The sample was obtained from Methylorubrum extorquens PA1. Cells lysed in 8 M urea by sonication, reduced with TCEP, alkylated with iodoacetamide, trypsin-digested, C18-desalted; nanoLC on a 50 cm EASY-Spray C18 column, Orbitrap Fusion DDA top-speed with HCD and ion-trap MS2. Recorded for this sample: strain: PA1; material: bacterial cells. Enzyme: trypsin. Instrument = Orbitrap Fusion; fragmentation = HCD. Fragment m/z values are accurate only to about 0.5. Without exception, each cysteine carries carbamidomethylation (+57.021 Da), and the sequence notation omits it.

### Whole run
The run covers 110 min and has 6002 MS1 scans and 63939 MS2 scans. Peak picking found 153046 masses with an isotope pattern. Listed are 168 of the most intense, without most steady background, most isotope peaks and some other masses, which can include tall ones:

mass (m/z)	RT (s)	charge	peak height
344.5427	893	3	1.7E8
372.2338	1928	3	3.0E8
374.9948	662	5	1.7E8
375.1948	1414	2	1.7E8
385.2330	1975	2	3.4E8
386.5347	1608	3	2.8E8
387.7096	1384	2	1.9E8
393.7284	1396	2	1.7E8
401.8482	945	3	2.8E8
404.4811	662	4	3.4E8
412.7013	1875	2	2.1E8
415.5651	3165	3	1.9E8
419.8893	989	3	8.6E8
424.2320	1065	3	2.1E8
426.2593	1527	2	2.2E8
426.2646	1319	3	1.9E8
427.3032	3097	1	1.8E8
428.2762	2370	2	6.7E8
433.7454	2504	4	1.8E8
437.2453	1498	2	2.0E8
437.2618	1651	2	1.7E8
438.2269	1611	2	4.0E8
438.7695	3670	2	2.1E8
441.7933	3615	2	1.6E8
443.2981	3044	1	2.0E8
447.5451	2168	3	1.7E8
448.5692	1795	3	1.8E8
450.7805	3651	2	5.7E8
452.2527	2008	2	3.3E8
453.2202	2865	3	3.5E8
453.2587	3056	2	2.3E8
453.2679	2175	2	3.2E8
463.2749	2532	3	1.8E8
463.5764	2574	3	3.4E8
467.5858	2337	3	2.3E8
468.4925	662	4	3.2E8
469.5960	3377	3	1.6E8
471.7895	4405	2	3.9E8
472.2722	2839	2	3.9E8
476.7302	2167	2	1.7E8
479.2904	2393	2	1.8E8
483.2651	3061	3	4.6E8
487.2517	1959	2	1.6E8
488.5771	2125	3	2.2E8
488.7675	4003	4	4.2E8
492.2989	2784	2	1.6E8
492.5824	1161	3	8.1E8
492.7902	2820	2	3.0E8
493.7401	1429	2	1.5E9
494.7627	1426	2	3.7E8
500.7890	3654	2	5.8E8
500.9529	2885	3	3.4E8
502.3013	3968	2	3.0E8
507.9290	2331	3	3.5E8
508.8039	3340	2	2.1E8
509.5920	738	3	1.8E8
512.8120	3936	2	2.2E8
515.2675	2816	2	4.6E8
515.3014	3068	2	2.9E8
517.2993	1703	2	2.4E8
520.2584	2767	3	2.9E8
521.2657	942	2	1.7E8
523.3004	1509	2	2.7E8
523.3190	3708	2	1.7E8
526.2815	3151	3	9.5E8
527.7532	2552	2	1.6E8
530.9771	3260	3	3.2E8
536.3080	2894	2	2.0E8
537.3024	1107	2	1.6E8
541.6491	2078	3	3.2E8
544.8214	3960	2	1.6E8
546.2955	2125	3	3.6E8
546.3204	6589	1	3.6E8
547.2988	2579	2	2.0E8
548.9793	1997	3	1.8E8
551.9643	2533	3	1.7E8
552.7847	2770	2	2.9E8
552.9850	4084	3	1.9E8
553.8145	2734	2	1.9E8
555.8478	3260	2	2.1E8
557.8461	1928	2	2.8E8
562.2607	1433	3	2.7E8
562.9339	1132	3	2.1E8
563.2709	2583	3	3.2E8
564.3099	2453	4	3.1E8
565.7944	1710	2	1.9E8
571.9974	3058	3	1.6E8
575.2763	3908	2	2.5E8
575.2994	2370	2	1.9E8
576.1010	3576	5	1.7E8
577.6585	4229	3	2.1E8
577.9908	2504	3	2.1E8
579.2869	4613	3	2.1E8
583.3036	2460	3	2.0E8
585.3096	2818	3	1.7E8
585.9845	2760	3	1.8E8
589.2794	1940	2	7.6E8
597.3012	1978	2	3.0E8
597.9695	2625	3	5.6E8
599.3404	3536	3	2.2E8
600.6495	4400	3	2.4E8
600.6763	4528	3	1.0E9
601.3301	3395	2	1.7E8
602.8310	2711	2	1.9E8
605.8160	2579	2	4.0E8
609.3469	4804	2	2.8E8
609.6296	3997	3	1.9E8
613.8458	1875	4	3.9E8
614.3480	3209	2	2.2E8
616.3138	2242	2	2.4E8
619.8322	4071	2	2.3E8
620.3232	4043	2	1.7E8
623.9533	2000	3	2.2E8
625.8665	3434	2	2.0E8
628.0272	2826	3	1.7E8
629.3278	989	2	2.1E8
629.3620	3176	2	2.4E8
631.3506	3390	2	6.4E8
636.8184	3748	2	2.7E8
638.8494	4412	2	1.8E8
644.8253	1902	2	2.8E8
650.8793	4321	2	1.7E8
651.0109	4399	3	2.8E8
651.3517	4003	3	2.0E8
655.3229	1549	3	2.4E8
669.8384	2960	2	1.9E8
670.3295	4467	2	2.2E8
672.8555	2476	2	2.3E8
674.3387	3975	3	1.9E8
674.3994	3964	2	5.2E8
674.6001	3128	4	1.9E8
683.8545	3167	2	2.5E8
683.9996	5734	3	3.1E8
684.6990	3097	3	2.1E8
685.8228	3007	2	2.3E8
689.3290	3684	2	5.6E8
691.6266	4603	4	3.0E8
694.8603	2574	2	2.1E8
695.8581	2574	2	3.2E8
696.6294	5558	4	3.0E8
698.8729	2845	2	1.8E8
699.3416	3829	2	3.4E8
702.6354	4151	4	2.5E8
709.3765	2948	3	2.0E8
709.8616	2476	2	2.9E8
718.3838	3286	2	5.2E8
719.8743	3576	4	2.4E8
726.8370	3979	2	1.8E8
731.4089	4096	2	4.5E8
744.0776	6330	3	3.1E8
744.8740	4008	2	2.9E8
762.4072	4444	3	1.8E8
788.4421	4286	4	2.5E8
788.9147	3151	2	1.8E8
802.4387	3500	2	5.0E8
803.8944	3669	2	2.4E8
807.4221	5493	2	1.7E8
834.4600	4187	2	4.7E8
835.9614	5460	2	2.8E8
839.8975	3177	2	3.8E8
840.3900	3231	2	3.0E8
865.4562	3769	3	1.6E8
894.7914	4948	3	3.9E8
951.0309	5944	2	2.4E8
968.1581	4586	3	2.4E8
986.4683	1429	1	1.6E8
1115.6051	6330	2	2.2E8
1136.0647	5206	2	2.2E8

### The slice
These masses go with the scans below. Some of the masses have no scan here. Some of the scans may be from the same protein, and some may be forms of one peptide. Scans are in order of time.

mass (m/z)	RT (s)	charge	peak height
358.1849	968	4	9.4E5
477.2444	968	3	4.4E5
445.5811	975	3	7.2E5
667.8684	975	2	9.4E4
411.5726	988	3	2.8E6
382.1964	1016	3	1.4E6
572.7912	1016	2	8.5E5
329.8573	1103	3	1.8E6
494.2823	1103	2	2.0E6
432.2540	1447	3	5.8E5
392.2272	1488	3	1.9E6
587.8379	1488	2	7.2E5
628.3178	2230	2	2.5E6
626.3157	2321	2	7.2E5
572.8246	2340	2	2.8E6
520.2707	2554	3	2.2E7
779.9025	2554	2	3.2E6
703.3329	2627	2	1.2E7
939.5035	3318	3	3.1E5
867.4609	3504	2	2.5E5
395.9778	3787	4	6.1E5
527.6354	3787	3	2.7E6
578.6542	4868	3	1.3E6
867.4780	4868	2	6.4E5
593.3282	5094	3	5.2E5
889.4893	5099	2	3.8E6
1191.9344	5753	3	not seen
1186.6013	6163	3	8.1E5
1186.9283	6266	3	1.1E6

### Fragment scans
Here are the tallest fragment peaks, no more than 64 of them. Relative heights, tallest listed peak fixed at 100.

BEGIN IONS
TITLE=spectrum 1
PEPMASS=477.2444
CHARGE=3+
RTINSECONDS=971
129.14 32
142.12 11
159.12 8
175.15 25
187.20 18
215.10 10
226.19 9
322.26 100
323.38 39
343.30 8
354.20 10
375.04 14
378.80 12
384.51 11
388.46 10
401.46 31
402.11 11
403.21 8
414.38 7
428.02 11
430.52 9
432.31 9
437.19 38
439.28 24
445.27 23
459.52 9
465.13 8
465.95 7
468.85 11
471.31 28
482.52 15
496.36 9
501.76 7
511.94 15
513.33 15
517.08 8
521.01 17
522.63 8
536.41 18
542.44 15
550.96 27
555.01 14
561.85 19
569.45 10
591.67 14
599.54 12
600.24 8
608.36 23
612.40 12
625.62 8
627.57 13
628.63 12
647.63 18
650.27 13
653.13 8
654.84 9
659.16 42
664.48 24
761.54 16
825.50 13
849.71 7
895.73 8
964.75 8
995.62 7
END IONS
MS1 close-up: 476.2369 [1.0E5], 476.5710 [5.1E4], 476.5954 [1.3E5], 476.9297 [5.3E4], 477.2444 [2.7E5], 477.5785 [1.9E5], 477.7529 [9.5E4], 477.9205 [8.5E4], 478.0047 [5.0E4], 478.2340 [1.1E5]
Proposed peptide: LTDHNGKQVDFR [0.99]
Fragment matches:
- 322.26: y2
- 659.16: y11^2
- 437.19: y3
- 471.31: p-18^3
- 550.96: y9^2
- 175.15: y1
- 664.48: y5
- 608.36: y10^2
- 187.20: a2
- 536.41: y4
- 482.52: y8^2
- 555.01: b10^2
- 215.10: b2
- 849.71: y7

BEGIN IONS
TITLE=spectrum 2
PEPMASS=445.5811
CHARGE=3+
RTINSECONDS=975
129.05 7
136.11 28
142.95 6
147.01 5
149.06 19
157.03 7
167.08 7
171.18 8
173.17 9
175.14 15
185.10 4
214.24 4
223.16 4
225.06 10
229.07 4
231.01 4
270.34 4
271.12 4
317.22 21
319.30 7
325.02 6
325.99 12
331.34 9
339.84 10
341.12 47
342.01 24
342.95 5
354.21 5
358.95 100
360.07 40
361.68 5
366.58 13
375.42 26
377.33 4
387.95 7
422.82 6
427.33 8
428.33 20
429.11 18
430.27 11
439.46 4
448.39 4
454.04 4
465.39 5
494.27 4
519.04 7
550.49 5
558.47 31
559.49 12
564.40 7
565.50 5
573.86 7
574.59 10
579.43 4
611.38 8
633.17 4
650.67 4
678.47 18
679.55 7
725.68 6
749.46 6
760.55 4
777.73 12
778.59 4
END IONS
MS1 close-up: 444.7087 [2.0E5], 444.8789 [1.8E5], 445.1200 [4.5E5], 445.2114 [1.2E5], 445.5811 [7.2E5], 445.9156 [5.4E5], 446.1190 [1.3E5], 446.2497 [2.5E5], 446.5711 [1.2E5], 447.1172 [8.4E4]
Proposed peptide: VAQHQNVIQAAR [0.99]
Fragment matches:
- 558.47: y5
- 317.22: y3
- 428.33: y4-17
- 678.47: b6
- 175.14: y1
- 559.49: y5 iso1
- 339.84: b6^2
- 171.18: b2
- 564.40: b5
- 519.04: y9^2
- 679.55: b6 iso1

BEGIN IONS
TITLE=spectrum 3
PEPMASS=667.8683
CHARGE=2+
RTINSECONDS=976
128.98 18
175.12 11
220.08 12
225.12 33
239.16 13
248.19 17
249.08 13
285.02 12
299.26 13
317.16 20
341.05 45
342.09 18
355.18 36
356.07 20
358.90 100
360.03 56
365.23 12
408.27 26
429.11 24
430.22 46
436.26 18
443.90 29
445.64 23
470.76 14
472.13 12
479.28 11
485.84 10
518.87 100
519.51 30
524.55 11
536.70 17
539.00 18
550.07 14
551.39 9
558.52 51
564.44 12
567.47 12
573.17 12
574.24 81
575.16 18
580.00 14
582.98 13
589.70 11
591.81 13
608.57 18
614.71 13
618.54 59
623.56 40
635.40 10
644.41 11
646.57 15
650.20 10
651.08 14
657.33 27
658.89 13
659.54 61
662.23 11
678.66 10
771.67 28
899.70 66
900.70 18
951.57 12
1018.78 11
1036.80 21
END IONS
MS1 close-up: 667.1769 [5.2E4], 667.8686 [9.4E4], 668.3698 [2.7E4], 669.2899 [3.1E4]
Same neutral mass as scan 2, in a different charge state and at about the same time. Shared peaks include that scan's b5, b6, y1, y5 and y9^2.
Proposed peptide: VAQHQNVIQAAR [0.99]
Fragment matches:
- 518.87: y9^2
- 899.70: y8
- 618.54: y11^2
- 558.52: y5
- 771.67: y7
- 1036.80: y9
- 900.70: y8 iso1
- 436.26: b4
- 299.26: b3
- 582.98: y10^2
- 658.89: p-18^2
- 564.44: b5
- 175.12: y1
- 1018.78: b9
- 678.66: b6

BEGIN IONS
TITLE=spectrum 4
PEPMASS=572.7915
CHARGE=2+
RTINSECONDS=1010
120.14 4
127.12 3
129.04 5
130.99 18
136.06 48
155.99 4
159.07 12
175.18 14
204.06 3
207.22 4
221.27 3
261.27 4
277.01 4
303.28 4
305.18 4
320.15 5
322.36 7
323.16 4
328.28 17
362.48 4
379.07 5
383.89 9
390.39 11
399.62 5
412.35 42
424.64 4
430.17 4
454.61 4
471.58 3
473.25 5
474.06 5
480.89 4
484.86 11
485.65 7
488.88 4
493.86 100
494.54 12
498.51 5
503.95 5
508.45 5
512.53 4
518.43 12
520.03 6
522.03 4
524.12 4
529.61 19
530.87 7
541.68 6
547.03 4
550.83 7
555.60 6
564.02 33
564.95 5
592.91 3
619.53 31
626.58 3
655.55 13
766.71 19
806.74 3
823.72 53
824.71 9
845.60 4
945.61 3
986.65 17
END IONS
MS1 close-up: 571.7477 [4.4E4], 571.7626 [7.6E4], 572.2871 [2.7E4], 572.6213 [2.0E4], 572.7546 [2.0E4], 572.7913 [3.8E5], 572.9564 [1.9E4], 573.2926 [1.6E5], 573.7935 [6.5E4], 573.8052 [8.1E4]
Proposed peptide: SAYGFTQSKR [0.99]
Fragment matches:
- 493.86: y8^2
- 823.72: y7
- 136.06: immonium Y
- 412.35: y7^2
- 564.02: p-18^2
- 619.53: y5
- 766.71: y6
- 529.61: y9^2
- 130.99: a2
- 986.65: y8
- 175.18: y1
- 159.07: b2
- 518.43: y4
- 484.86: y8-18^2
- 390.39: y3
- 383.89: y6^2
- 824.71: y7 iso1
- 322.36: b3
- 508.45: b5-18
- 303.28: y2
- 120.14: immonium F

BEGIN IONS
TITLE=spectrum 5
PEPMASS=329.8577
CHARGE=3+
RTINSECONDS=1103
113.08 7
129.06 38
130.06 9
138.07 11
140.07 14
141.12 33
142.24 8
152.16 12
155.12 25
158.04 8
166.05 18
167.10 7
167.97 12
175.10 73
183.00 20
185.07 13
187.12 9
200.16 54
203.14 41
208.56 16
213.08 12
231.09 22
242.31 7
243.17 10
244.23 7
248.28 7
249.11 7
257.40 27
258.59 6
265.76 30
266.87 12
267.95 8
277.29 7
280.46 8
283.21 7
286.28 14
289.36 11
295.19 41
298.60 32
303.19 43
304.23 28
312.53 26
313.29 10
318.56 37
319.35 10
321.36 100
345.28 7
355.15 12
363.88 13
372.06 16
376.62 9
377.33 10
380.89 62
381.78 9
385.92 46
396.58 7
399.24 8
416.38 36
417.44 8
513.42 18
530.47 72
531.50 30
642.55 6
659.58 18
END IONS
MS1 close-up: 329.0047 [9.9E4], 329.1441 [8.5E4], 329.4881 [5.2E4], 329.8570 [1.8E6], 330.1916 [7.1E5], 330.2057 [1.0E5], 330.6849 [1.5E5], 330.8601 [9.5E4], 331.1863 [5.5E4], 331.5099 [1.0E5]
Proposed peptide: NLTENLKR [0.99]
Fragment matches:
- 175.10: y1
- 530.47: y4
- 380.89: y6^2
- 200.16: a2
- 303.19: y2
- 416.38: y3
- 531.50: y4 iso1
- 265.76: y4^2
- 659.58: y5
- 417.44: y3 iso1

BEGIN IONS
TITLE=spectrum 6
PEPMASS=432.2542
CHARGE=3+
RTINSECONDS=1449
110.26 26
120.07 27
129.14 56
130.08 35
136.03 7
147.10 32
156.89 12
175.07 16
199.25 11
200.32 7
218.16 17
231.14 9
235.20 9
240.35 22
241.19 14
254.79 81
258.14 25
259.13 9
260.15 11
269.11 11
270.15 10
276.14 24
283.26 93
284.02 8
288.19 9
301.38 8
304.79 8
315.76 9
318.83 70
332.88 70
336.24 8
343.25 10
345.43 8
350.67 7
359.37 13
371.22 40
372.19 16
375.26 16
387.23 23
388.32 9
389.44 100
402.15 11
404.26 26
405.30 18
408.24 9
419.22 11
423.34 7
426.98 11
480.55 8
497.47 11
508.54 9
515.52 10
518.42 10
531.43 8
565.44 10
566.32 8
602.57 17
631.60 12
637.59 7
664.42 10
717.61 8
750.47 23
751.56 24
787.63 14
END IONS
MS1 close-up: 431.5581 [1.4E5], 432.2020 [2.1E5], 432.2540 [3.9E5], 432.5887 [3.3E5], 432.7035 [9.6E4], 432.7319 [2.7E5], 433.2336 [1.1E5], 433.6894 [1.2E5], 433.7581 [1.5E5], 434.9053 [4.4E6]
Proposed peptide: RTLHGVLIEEK [0.99]
Fragment matches:
- 389.44: b7^2
- 283.26: b5^2
- 254.79: b4^2
- 332.88: b6^2
- 129.14: a1 or y1-18
- 371.22: b3
- 147.10: y1
- 258.14: b2
- 276.14: y2
- 664.42: b6
- 343.25: a3

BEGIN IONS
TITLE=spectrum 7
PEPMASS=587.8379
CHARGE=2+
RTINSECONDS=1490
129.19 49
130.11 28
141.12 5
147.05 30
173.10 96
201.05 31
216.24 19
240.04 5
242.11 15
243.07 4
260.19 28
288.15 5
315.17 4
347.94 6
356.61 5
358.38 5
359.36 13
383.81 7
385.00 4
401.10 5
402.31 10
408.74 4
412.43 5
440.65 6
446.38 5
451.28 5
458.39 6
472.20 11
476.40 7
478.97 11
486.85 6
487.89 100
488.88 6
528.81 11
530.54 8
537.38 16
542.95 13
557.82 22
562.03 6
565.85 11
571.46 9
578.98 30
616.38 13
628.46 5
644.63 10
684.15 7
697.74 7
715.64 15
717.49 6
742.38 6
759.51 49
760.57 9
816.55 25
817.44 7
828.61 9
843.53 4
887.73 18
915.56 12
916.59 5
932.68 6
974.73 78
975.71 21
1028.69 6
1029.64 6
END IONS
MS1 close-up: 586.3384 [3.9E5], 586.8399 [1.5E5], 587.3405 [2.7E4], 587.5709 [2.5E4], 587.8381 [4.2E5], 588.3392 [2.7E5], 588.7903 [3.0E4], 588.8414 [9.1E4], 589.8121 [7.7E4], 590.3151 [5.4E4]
Proposed peptide: TVSKDDAVVLK [0.99]
Fragment matches:
- 487.89: y9^2
- 173.10: a2
- 974.73: y9
- 129.19: y1-18
- 759.51: y7
- 201.05: b2
- 578.98: p-18^2
- 147.05: y1
- 260.19: y2 or a3
- 816.55: b8
- 975.71: y9 iso1
- 887.73: y8
- 537.38: y10^2
- 242.11: y2-18
- 359.36: y3
- 915.56: b9
- 478.97: y9-18^2
- 644.63: y6
- 760.57: y7 iso1
- 817.44: b8 iso1
- 1028.69: b10
- 458.39: y4
- 742.38: y7-17
- 717.49: b7
- 288.15: b3
- 916.59: b9 iso1
- 628.46: b6-18

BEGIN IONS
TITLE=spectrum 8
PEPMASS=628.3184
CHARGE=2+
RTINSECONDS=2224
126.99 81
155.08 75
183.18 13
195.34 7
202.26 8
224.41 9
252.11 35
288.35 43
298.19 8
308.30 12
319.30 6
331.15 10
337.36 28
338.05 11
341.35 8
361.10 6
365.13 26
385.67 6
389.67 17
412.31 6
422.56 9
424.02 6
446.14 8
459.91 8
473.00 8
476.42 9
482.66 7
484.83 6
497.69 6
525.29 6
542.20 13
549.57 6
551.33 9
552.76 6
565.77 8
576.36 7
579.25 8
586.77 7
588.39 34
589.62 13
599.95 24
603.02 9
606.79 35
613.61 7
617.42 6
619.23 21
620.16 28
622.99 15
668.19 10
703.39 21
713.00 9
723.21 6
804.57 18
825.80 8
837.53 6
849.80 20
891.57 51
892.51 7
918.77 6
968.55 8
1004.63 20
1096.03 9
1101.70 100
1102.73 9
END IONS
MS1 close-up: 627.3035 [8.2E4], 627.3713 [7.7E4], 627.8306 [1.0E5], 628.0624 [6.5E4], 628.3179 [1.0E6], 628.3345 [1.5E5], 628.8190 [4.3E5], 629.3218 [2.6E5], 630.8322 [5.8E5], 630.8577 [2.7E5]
Proposed peptide: GPPISTDGQDLR [0.99]
Fragment matches:
- 1101.70: y10
- 126.99: a2
- 155.08: b2
- 891.57: y8
- 288.35: y2
- 252.11: b3
- 588.39: y5
- 337.36: a4
- 365.13: b4
- 599.95: y11^2
- 703.39: y6
- 619.23: p-18^2
- 1004.63: y9
- 804.57: y7
- 668.19: b7
- 551.33: y10^2
- 1102.73: y10 iso1
- 224.41: a3
- 968.55: b10
- 892.51: y8 iso1

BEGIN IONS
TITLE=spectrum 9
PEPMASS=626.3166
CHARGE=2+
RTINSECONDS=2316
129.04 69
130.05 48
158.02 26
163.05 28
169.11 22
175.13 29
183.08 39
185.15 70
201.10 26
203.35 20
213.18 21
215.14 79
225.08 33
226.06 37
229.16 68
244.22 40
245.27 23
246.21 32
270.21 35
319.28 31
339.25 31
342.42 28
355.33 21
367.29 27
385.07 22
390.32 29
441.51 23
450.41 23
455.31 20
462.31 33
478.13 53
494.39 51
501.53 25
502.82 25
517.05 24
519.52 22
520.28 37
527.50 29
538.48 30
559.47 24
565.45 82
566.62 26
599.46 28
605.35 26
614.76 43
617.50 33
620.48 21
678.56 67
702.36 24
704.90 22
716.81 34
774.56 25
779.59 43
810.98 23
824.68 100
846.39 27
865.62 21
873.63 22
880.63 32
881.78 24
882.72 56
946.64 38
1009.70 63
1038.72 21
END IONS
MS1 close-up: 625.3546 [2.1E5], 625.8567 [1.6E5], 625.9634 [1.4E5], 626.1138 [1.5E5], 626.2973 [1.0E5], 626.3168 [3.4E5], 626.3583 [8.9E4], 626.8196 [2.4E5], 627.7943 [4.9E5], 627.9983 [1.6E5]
Proposed peptide: EIETTIATM[+15.9949]AR [0.99]
Fragment matches:
- 565.45: y5
- 678.56: y6
- 1009.70: y9
- 494.39: y4
- 779.59: y7
- 617.50: p-18^2
- 246.21: y2
- 880.63: y8
- 390.32: y7^2
- 175.13: y1
- 566.62: y5 iso1
- 455.31: b4-18

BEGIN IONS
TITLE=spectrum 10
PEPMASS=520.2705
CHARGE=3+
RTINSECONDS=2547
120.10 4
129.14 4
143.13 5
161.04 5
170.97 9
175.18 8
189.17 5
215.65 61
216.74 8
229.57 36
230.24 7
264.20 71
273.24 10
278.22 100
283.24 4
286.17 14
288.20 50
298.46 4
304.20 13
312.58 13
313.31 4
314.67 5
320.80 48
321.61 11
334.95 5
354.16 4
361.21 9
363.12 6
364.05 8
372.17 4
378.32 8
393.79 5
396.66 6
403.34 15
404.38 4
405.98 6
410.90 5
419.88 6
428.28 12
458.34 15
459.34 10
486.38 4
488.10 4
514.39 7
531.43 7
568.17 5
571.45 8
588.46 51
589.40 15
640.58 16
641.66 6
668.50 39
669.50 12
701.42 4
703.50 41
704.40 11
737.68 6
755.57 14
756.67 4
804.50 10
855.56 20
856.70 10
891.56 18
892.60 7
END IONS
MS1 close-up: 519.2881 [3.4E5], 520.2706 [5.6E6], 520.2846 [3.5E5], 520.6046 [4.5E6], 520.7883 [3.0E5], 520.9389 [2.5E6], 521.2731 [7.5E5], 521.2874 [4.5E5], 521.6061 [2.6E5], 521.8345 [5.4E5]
Against scan 8, the neutral mass is about 303.17 Da heavier. Recurring here: scan 8's y2, y5, y6, y7 and y8. Moved by the same mass: scan 8's b2 to 458.34 (b4 here), b4 to 668.50 (b6 here).
Proposed peptide: FRGPPISTDGQDLR [0.99]
Fragment matches:
- 278.22: b5^2
- 588.46: y5
- 288.20: y2
- 703.50: y6
- 668.50: b6
- 891.56: y8
- 403.34: y3
- 589.40: y5 iso1
- 458.34: b4
- 755.57: b7
- 304.20: b2
- 669.50: b6 iso1
- 704.40: y6 iso1
- 804.50: y7
- 361.21: b3
- 175.18: y1
- 571.45: y5-17
- 378.32: b7^2
- 531.43: y4
- 892.60: y8 iso1
- 419.88: b8-18^2
- 334.95: b6^2
- 486.38: b9^2
- 756.67: b7 iso1
- 404.38: y3 iso1

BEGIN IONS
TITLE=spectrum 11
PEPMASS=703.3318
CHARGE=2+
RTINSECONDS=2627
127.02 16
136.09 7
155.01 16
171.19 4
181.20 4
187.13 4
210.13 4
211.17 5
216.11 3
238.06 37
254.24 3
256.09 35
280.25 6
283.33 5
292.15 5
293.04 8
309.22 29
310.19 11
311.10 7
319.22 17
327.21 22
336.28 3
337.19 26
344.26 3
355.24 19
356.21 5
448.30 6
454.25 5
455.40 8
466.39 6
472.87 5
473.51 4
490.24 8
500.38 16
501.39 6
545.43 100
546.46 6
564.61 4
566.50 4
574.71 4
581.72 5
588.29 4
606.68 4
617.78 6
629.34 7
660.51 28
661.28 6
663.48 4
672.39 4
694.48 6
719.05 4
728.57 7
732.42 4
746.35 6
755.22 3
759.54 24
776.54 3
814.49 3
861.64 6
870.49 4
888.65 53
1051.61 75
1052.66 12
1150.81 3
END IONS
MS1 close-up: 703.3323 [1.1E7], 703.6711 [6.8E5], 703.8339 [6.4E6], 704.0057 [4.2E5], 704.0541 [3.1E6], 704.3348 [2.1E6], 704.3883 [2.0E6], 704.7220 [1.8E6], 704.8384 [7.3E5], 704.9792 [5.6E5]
Proposed peptide: GPTVYEVDPESGR [0.99]
Fragment matches:
- 545.43: y5
- 1051.61: y9
- 888.65: y8
- 238.06: b3-18
- 256.09: b3
- 660.51: y6
- 337.19: b4-18
- 759.54: y7
- 327.21: a4
- 355.24: b4
- 319.22: y3
- 127.02: a2
- 155.01: b2
- 500.38: b5-18
- 1052.66: y9 iso1
- 490.24: a5
- 136.09: immonium Y
- 728.57: b7-18
- 629.34: b6-18
- 861.64: b8
- 546.46: y5 iso1
- 501.39: b5-18 iso1
- 694.48: p-18^2
- 448.30: y4
- 356.21: b4 iso1
- 870.49: y8-18
- 1150.81: y10

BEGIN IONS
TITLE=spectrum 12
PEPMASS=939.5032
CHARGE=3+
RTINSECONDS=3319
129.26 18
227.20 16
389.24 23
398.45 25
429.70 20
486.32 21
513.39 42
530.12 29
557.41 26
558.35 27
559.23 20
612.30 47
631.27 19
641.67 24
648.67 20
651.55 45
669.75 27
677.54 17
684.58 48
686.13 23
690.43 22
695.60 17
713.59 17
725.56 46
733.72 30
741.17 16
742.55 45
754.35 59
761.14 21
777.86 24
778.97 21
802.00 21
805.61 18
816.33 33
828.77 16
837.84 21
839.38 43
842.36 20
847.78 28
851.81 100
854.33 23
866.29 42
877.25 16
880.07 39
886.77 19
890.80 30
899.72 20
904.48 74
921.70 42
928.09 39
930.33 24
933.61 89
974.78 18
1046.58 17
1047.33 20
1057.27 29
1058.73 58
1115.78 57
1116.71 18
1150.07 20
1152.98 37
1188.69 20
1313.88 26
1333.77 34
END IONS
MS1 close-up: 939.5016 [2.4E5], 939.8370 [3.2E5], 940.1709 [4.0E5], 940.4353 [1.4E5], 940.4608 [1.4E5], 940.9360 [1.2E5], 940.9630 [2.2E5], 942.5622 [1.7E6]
Proposed peptide: AGLRDPDKPIGSYLFAGPTGVGKTEAAK [0.99]
Fragment matches:
- 851.81: b16^2
- 1058.73: y11
- 1115.78: y12
- 725.56: b7
- 742.55: b14^2
- 513.39: b5
- 880.07: b17^2
- 1152.98: y23^2
- 1333.77: y14
- 816.33: b15^2
- 733.72: b14-18^2
- 1057.27: b21^2
- 530.12: y11^2
- 558.35: y12^2
- 398.45: b4
- 686.13: b13^2
- 1150.07: b23^2
- 129.26: b2 or y1-18
- 805.61: y16^2
- 1116.71: y12 iso1
- 1046.58: y21^2 or b10-17

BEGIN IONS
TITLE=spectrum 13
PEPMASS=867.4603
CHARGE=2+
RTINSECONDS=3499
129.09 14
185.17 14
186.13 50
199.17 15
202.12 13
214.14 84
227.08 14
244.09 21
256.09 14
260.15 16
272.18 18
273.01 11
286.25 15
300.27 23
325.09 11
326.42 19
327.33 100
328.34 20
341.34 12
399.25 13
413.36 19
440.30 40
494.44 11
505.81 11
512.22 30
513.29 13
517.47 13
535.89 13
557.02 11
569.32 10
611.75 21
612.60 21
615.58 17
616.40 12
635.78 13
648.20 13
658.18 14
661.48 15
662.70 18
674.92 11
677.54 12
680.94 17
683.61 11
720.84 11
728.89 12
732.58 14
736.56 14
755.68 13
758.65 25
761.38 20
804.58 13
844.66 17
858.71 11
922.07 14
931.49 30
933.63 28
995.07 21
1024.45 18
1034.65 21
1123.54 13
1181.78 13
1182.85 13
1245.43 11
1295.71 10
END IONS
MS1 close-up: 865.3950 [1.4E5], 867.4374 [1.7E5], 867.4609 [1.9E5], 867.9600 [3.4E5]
Proposed peptide: NVIIIM[+15.9949]TSNAGASDLAK [0.99]
Fragment matches:
- 327.33: b3
- 214.14: b2
- 186.13: a2
- 440.30: b4
- 933.63: y10
- 1034.65: y11
- 661.48: y7
- 732.58: y8
- 648.20: y13^2
- 1181.78: y12
- 683.61: b6-17
- 858.71: p-18^2

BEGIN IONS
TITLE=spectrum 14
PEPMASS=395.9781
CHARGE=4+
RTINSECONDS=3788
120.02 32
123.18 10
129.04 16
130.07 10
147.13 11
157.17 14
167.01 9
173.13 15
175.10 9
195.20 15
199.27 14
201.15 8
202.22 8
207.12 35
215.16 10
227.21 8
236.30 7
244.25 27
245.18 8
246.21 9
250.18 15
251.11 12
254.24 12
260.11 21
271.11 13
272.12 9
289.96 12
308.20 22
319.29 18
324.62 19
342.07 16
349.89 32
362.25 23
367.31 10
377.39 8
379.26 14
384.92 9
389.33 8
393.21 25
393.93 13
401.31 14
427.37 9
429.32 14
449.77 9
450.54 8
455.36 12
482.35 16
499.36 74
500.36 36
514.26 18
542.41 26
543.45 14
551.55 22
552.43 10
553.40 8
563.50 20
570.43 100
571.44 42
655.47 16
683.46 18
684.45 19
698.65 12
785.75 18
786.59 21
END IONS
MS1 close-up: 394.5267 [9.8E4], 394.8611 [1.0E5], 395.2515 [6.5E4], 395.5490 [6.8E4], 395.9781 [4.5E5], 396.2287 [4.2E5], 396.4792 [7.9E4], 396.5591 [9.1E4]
Proposed peptide: NRLDAIISFGHLPK [0.99]
Fragment matches:
- 570.43: b5
- 499.36: b4
- 571.44: b5 iso1
- 349.89: y6^2
- 120.02: immonium F
- 244.25: y2
- 551.55: y5
- 683.46: b6
- 482.35: b4-17
- 254.24: b2-17
- 147.13: y1
- 367.31: b3-17
- 449.77: y8^2
- 227.21: y2-17

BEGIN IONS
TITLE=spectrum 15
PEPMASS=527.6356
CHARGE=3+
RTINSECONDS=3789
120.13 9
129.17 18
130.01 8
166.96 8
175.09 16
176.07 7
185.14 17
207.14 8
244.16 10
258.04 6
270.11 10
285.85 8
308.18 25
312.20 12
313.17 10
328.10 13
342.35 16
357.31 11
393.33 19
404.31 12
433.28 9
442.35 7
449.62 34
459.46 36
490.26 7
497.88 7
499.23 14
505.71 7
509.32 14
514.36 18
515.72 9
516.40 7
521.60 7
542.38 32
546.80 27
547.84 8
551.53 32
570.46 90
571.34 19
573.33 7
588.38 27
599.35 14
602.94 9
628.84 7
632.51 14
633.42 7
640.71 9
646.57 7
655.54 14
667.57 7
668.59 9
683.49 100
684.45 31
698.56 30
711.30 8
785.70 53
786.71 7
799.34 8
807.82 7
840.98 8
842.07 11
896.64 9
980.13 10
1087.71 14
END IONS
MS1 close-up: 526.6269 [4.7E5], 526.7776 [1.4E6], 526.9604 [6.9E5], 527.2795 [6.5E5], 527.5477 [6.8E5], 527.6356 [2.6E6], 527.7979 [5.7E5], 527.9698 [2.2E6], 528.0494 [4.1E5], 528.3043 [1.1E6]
Same neutral mass as scan 14, in a different charge state and at about the same time. The peaks in common include that scan's b5, b6, y2, y5 and y8^2.
Proposed peptide: NRLDAIISFGHLPK [0.99]
Fragment matches:
- 683.49: b6
- 570.46: b5
- 785.70: y7
- 449.62: y8^2
- 551.53: y5
- 684.45: b6 iso1
- 698.56: y6
- 571.34: b5 iso1
- 393.33: y7^2
- 342.35: b6^2
- 655.54: a6
- 1087.71: b10
- 599.35: y11^2
- 357.31: y3
- 244.16: y2
- 120.13: immonium F
- 285.85: b5^2
- 786.71: y7 iso1
- 442.35: b8^2

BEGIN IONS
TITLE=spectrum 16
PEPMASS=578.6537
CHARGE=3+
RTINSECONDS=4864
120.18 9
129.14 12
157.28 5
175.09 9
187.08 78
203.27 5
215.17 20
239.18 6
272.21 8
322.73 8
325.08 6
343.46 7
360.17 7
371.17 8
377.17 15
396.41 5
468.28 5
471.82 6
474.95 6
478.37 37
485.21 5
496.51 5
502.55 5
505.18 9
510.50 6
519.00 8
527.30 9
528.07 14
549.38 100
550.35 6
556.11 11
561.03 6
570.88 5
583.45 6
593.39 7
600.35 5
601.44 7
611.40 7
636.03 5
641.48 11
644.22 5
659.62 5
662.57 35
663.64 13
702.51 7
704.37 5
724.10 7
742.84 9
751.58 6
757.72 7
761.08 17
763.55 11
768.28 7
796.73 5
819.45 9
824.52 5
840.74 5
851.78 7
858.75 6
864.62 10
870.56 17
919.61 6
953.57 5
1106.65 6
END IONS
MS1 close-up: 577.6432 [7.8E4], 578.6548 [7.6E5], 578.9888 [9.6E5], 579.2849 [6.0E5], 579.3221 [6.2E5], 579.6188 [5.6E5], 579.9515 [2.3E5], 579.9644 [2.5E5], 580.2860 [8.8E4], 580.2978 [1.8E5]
Proposed peptide: TIGVKEIETTIATMAR [0.99]
Fragment matches:
- 549.38: y5
- 187.08: a2
- 478.37: y4
- 662.57: y6
- 215.17: b2
- 870.56: b8
- 377.17: y3
- 528.07: b10-18^2
- 663.64: y6 iso1
- 763.55: y7
- 864.62: y8
- 175.09: y1
- 272.21: b3
- 611.40: b6-17
- 593.39: b11^2
- 550.35: y5 iso1
- 1106.65: y10
- 953.57: b9-18

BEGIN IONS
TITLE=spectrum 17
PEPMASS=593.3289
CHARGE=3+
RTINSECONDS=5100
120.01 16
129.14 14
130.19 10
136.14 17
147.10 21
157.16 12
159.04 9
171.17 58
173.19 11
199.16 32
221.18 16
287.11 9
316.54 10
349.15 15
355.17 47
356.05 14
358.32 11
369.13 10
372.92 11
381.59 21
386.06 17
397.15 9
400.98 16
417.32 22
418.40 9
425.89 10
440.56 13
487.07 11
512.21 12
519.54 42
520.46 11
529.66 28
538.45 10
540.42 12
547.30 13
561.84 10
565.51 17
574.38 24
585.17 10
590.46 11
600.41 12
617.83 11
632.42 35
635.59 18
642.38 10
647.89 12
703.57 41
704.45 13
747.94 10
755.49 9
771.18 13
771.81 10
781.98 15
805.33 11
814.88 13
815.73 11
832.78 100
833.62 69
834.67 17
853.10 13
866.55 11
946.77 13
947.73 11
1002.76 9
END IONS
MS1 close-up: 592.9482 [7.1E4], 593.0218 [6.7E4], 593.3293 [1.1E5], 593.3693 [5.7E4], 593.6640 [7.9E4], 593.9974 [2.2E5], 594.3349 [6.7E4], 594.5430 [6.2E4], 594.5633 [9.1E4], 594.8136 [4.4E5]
Proposed peptide: VVYGQTNAIEALTSAIK [0.99]
Fragment matches:
- 832.78: y8
- 171.17: a2
- 519.54: y5
- 703.57: y7
- 632.42: y6
- 199.16: b2
- 147.10: y1
- 136.14: immonium Y
- 547.30: b5
- 704.45: y7 iso1
- 946.77: b9
- 520.46: y5 iso1
- 538.45: b10^2

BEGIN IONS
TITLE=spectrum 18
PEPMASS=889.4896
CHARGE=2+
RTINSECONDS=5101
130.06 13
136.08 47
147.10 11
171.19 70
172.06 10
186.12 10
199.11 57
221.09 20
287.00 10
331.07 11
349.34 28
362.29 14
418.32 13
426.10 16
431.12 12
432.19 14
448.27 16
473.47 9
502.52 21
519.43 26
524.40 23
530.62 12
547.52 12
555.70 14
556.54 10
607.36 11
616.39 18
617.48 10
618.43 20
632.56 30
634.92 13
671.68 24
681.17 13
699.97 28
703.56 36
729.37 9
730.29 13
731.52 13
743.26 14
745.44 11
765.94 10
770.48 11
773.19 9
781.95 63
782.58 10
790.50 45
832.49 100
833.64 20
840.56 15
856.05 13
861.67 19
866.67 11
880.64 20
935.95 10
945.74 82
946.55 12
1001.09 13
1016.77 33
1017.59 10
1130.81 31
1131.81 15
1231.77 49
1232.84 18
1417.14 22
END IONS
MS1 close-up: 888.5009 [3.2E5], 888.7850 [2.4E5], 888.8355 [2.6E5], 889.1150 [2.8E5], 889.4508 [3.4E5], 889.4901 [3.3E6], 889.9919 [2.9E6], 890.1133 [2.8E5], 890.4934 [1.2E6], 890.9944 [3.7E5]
The same neutral mass as scan 17, at another charge and at about the same time. The peaks in common include that scan's b2, b5, y5, y6, y7 and y8.
Proposed peptide: VVYGQTNAIEALTSAIK [0.99]
Fragment matches:
- 832.49: y8
- 945.74: y9
- 171.19: a2
- 199.11: b2
- 1231.77: y12
- 136.08: immonium Y
- 790.50: y15^2
- 703.56: y7
- 1016.77: y10
- 1130.81: y11
- 632.56: y6
- 519.43: y5
- 502.52: y5-17
- 880.64: p-18^2
- 1232.84: y12 iso1
- 1131.81: y11 iso1
- 362.29: b3
- 418.32: y4
- 547.52: b5
- 745.44: b7-17
- 1017.59: y10 iso1
- 473.47: y9^2

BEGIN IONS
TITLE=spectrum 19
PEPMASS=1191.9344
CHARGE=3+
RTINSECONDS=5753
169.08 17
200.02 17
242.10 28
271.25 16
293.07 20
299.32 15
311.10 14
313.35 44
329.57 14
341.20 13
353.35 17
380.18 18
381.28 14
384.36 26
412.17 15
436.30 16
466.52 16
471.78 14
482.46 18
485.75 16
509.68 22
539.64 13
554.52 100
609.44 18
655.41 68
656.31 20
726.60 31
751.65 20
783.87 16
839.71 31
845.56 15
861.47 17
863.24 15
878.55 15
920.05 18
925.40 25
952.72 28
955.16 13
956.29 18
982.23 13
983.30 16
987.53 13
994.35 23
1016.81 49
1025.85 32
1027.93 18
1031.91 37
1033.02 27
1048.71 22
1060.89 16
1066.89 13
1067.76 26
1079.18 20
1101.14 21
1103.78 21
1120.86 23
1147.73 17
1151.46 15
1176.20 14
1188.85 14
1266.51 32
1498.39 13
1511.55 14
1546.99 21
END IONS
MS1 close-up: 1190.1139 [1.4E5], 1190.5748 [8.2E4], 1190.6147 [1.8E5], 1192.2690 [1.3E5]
Proposed peptide: AIGAVPVPTVM[+15.9949]NGGGFGPTGNDYYGNVLLATPQGPR [0.90]
Fragment matches:
- 554.52: y5
- 655.41: y6
- 1016.81: y19^2
- 313.35: b4
- 839.71: y8
- 726.60: y7
- 952.72: y9
- 656.31: y6 iso1
- 956.29: b21^2
- 1147.73: y22^2 or y11-18
- 329.57: y3
- 1176.20: y23^2

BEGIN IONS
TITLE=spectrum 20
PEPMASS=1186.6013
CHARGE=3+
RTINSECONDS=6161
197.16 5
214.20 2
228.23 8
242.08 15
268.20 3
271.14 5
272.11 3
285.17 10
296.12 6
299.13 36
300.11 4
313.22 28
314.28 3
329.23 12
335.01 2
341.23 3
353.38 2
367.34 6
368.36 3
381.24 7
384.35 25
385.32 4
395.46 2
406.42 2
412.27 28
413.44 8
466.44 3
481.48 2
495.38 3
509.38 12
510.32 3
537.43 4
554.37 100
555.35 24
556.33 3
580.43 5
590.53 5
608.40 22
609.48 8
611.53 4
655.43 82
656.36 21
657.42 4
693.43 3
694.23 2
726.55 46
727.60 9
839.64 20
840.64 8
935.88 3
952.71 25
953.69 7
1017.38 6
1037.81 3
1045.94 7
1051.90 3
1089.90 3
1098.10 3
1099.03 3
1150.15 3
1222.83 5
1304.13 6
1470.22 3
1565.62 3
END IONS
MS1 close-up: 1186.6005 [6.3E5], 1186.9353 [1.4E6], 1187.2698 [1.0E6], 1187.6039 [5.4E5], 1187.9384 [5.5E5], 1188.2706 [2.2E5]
Compared with scan 19, the neutral mass is about 16.00 Da lighter. Shared peaks include that scan's b4, y3, y5, y6, y7, y8 and y9.
Proposed peptide: AIGAVPVPTVMNGGGFGPTGNDYYGNVLLATPQGPR [0.99]
Fragment matches:
- 554.37: y5
- 655.43: y6
- 726.55: y7
- 313.22: b4
- 412.27: b5
- 952.71: y9
- 384.35: a5
- 555.35: y5 iso1
- 608.40: b7
- 656.36: y6 iso1
- 839.64: y8
- 242.08: b3
- 329.23: y3
- 509.38: b6
- 285.17: a4
- 727.60: y7 iso1
- 840.64: y8 iso1
- 609.48: b7 iso1
- 413.44: b5 iso1
- 953.69: y9 iso1
- 580.43: a7
- 590.53: b7-18
- 1222.83: y12
- 537.43: y5-17
- 510.32: b6 iso1
- 693.43: y13^2
- 214.20: a3

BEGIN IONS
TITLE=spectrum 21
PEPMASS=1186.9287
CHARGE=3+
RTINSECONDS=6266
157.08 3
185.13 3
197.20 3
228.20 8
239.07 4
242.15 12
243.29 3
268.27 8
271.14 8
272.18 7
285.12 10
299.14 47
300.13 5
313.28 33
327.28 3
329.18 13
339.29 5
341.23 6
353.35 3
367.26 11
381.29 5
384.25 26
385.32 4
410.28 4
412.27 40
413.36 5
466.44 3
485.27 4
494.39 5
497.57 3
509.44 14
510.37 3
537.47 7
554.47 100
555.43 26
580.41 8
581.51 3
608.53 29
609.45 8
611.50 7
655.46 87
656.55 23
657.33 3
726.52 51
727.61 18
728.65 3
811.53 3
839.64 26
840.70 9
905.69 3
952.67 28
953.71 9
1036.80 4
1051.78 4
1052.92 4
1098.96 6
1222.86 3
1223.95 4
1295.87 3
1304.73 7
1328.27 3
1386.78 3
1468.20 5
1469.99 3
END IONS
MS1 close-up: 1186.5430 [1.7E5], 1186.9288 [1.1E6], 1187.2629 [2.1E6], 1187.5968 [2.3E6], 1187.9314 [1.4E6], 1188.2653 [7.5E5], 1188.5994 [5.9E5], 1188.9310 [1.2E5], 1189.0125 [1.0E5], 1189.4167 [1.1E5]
Compared with scan 20, the neutral mass is about 0.98 Da heavier. The peaks in common include scan 20's b7, y3, y5, y6, y7, y8, y9 and y12.
Proposed peptide: AIGAVPVPTVMN[+0.9840]GGGFGPTGNDYYGNVLLATPQGPR [0.60]; else AIGAVPVPTVMNGGGFGPTGNDYYGN[+0.9840]VLLATPQGPR [0.25]; else AIGAVPVPTVMNGGGFGPTGN[+0.9840]DYYGNVLLATPQGPR [0.05]
Fragment matches, taking the likeliest candidate:
- 554.47: y5
- 655.46: y6
- 726.52: y7
- 412.27: b5
- 313.28: b4
- 608.53: b7
- 952.67: y9
- 555.43: y5 iso1
- 839.64: y8
- 656.55: y6 iso1
- 727.61: y7 iso1
- 509.44: b6
- 329.18: y3
- 242.15: b3
- 840.70: y8 iso1
- 953.71: y9 iso1
- 609.45: b7 iso1
- 580.41: a7
- 537.47: y5-17
- 413.36: b5 iso1
- 1051.78: y10
- 510.37: b6 iso1
- 1469.99: b16
- 905.69: b10
- 185.13: b2
- 1222.86: y12

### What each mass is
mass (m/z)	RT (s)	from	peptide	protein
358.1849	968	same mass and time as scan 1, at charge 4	LTDHNGKQVDFR	clpA
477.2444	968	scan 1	LTDHNGKQVDFR	clpA
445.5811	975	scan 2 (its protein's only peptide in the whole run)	VAQHQNVIQAAR	SDR family oxidoreductase (A0AAX3WCL5) (rests on one peptide)
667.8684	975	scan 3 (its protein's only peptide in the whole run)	VAQHQNVIQAAR	SDR family oxidoreductase (A0AAX3WCL5) (rests on one peptide)
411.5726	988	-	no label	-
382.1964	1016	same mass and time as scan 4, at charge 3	SAYGFTQSKR	clpA
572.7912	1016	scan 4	SAYGFTQSKR	clpA
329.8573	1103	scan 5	NLTENLKR	clpA
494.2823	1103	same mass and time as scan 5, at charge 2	NLTENLKR	clpA
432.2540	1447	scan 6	RTLHGVLIEEK	ureG2
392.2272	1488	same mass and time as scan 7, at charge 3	TVSKDDAVVLK	clpA
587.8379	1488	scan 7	TVSKDDAVVLK	clpA
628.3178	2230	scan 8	GPPISTDGQDLR	Uncharacterized protein (A0A1S1P5M9)
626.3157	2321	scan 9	EIETTIATM[+15.9949]AR	clpA
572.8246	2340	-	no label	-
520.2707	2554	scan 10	FRGPPISTDGQDLR	Uncharacterized protein (A0A1S1P5M9)
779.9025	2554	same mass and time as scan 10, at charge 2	FRGPPISTDGQDLR	Uncharacterized protein (A0A1S1P5M9)
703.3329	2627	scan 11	GPTVYEVDPESGR	Uncharacterized protein (A0A1S1P5M9)
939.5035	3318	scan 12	AGLRDPDKPIGSYLFAGPTGVGKTEAAK	clpA
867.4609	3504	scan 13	NVIIIM[+15.9949]TSNAGASDLAK	clpA
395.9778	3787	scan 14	NRLDAIISFGHLPK	clpA
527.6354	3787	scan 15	NRLDAIISFGHLPK	clpA
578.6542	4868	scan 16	TIGVKEIETTIATMAR	clpA
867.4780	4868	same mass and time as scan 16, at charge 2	TIGVKEIETTIATMAR	clpA
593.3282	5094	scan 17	VVYGQTNAIEALTSAIK	clpA
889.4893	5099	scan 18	VVYGQTNAIEALTSAIK	clpA
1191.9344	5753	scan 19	AIGAVPVPTVM[+15.9949]NGGGFGPTGNDYYGNVLLATPQGPR	Uncharacterized protein (A0A1S1P5M9)
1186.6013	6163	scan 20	AIGAVPVPTVMNGGGFGPTGNDYYGNVLLATPQGPR	Uncharacterized protein (A0A1S1P5M9)
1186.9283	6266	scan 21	AIGAVPVPTVMN[+0.9840]GGGFGPTGNDYYGNVLLATPQGPR (site uncertain)	Uncharacterized protein (A0A1S1P5M9)

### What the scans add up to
- Scans 1, 4, 5, 7, 9, 12, 13, 14, 15, 16, 17 and 18: 10 peptides of ATP-dependent Clp protease ATP-binding subunit ClpA (clpA, A0A1S1P5W2, Methylorubrum extorquens). These scans cover residues 434-449, 454-489, 493-520, 600-638 and 656-669 of its 827 residues.
- Scans 8, 10, 11, 19, 20 and 21: 4 peptides of Uncharacterized protein (BK022_11930, A0A1S1P5M9, Methylorubrum extorquens). These scans cover residues 35-97 of its 115 residues.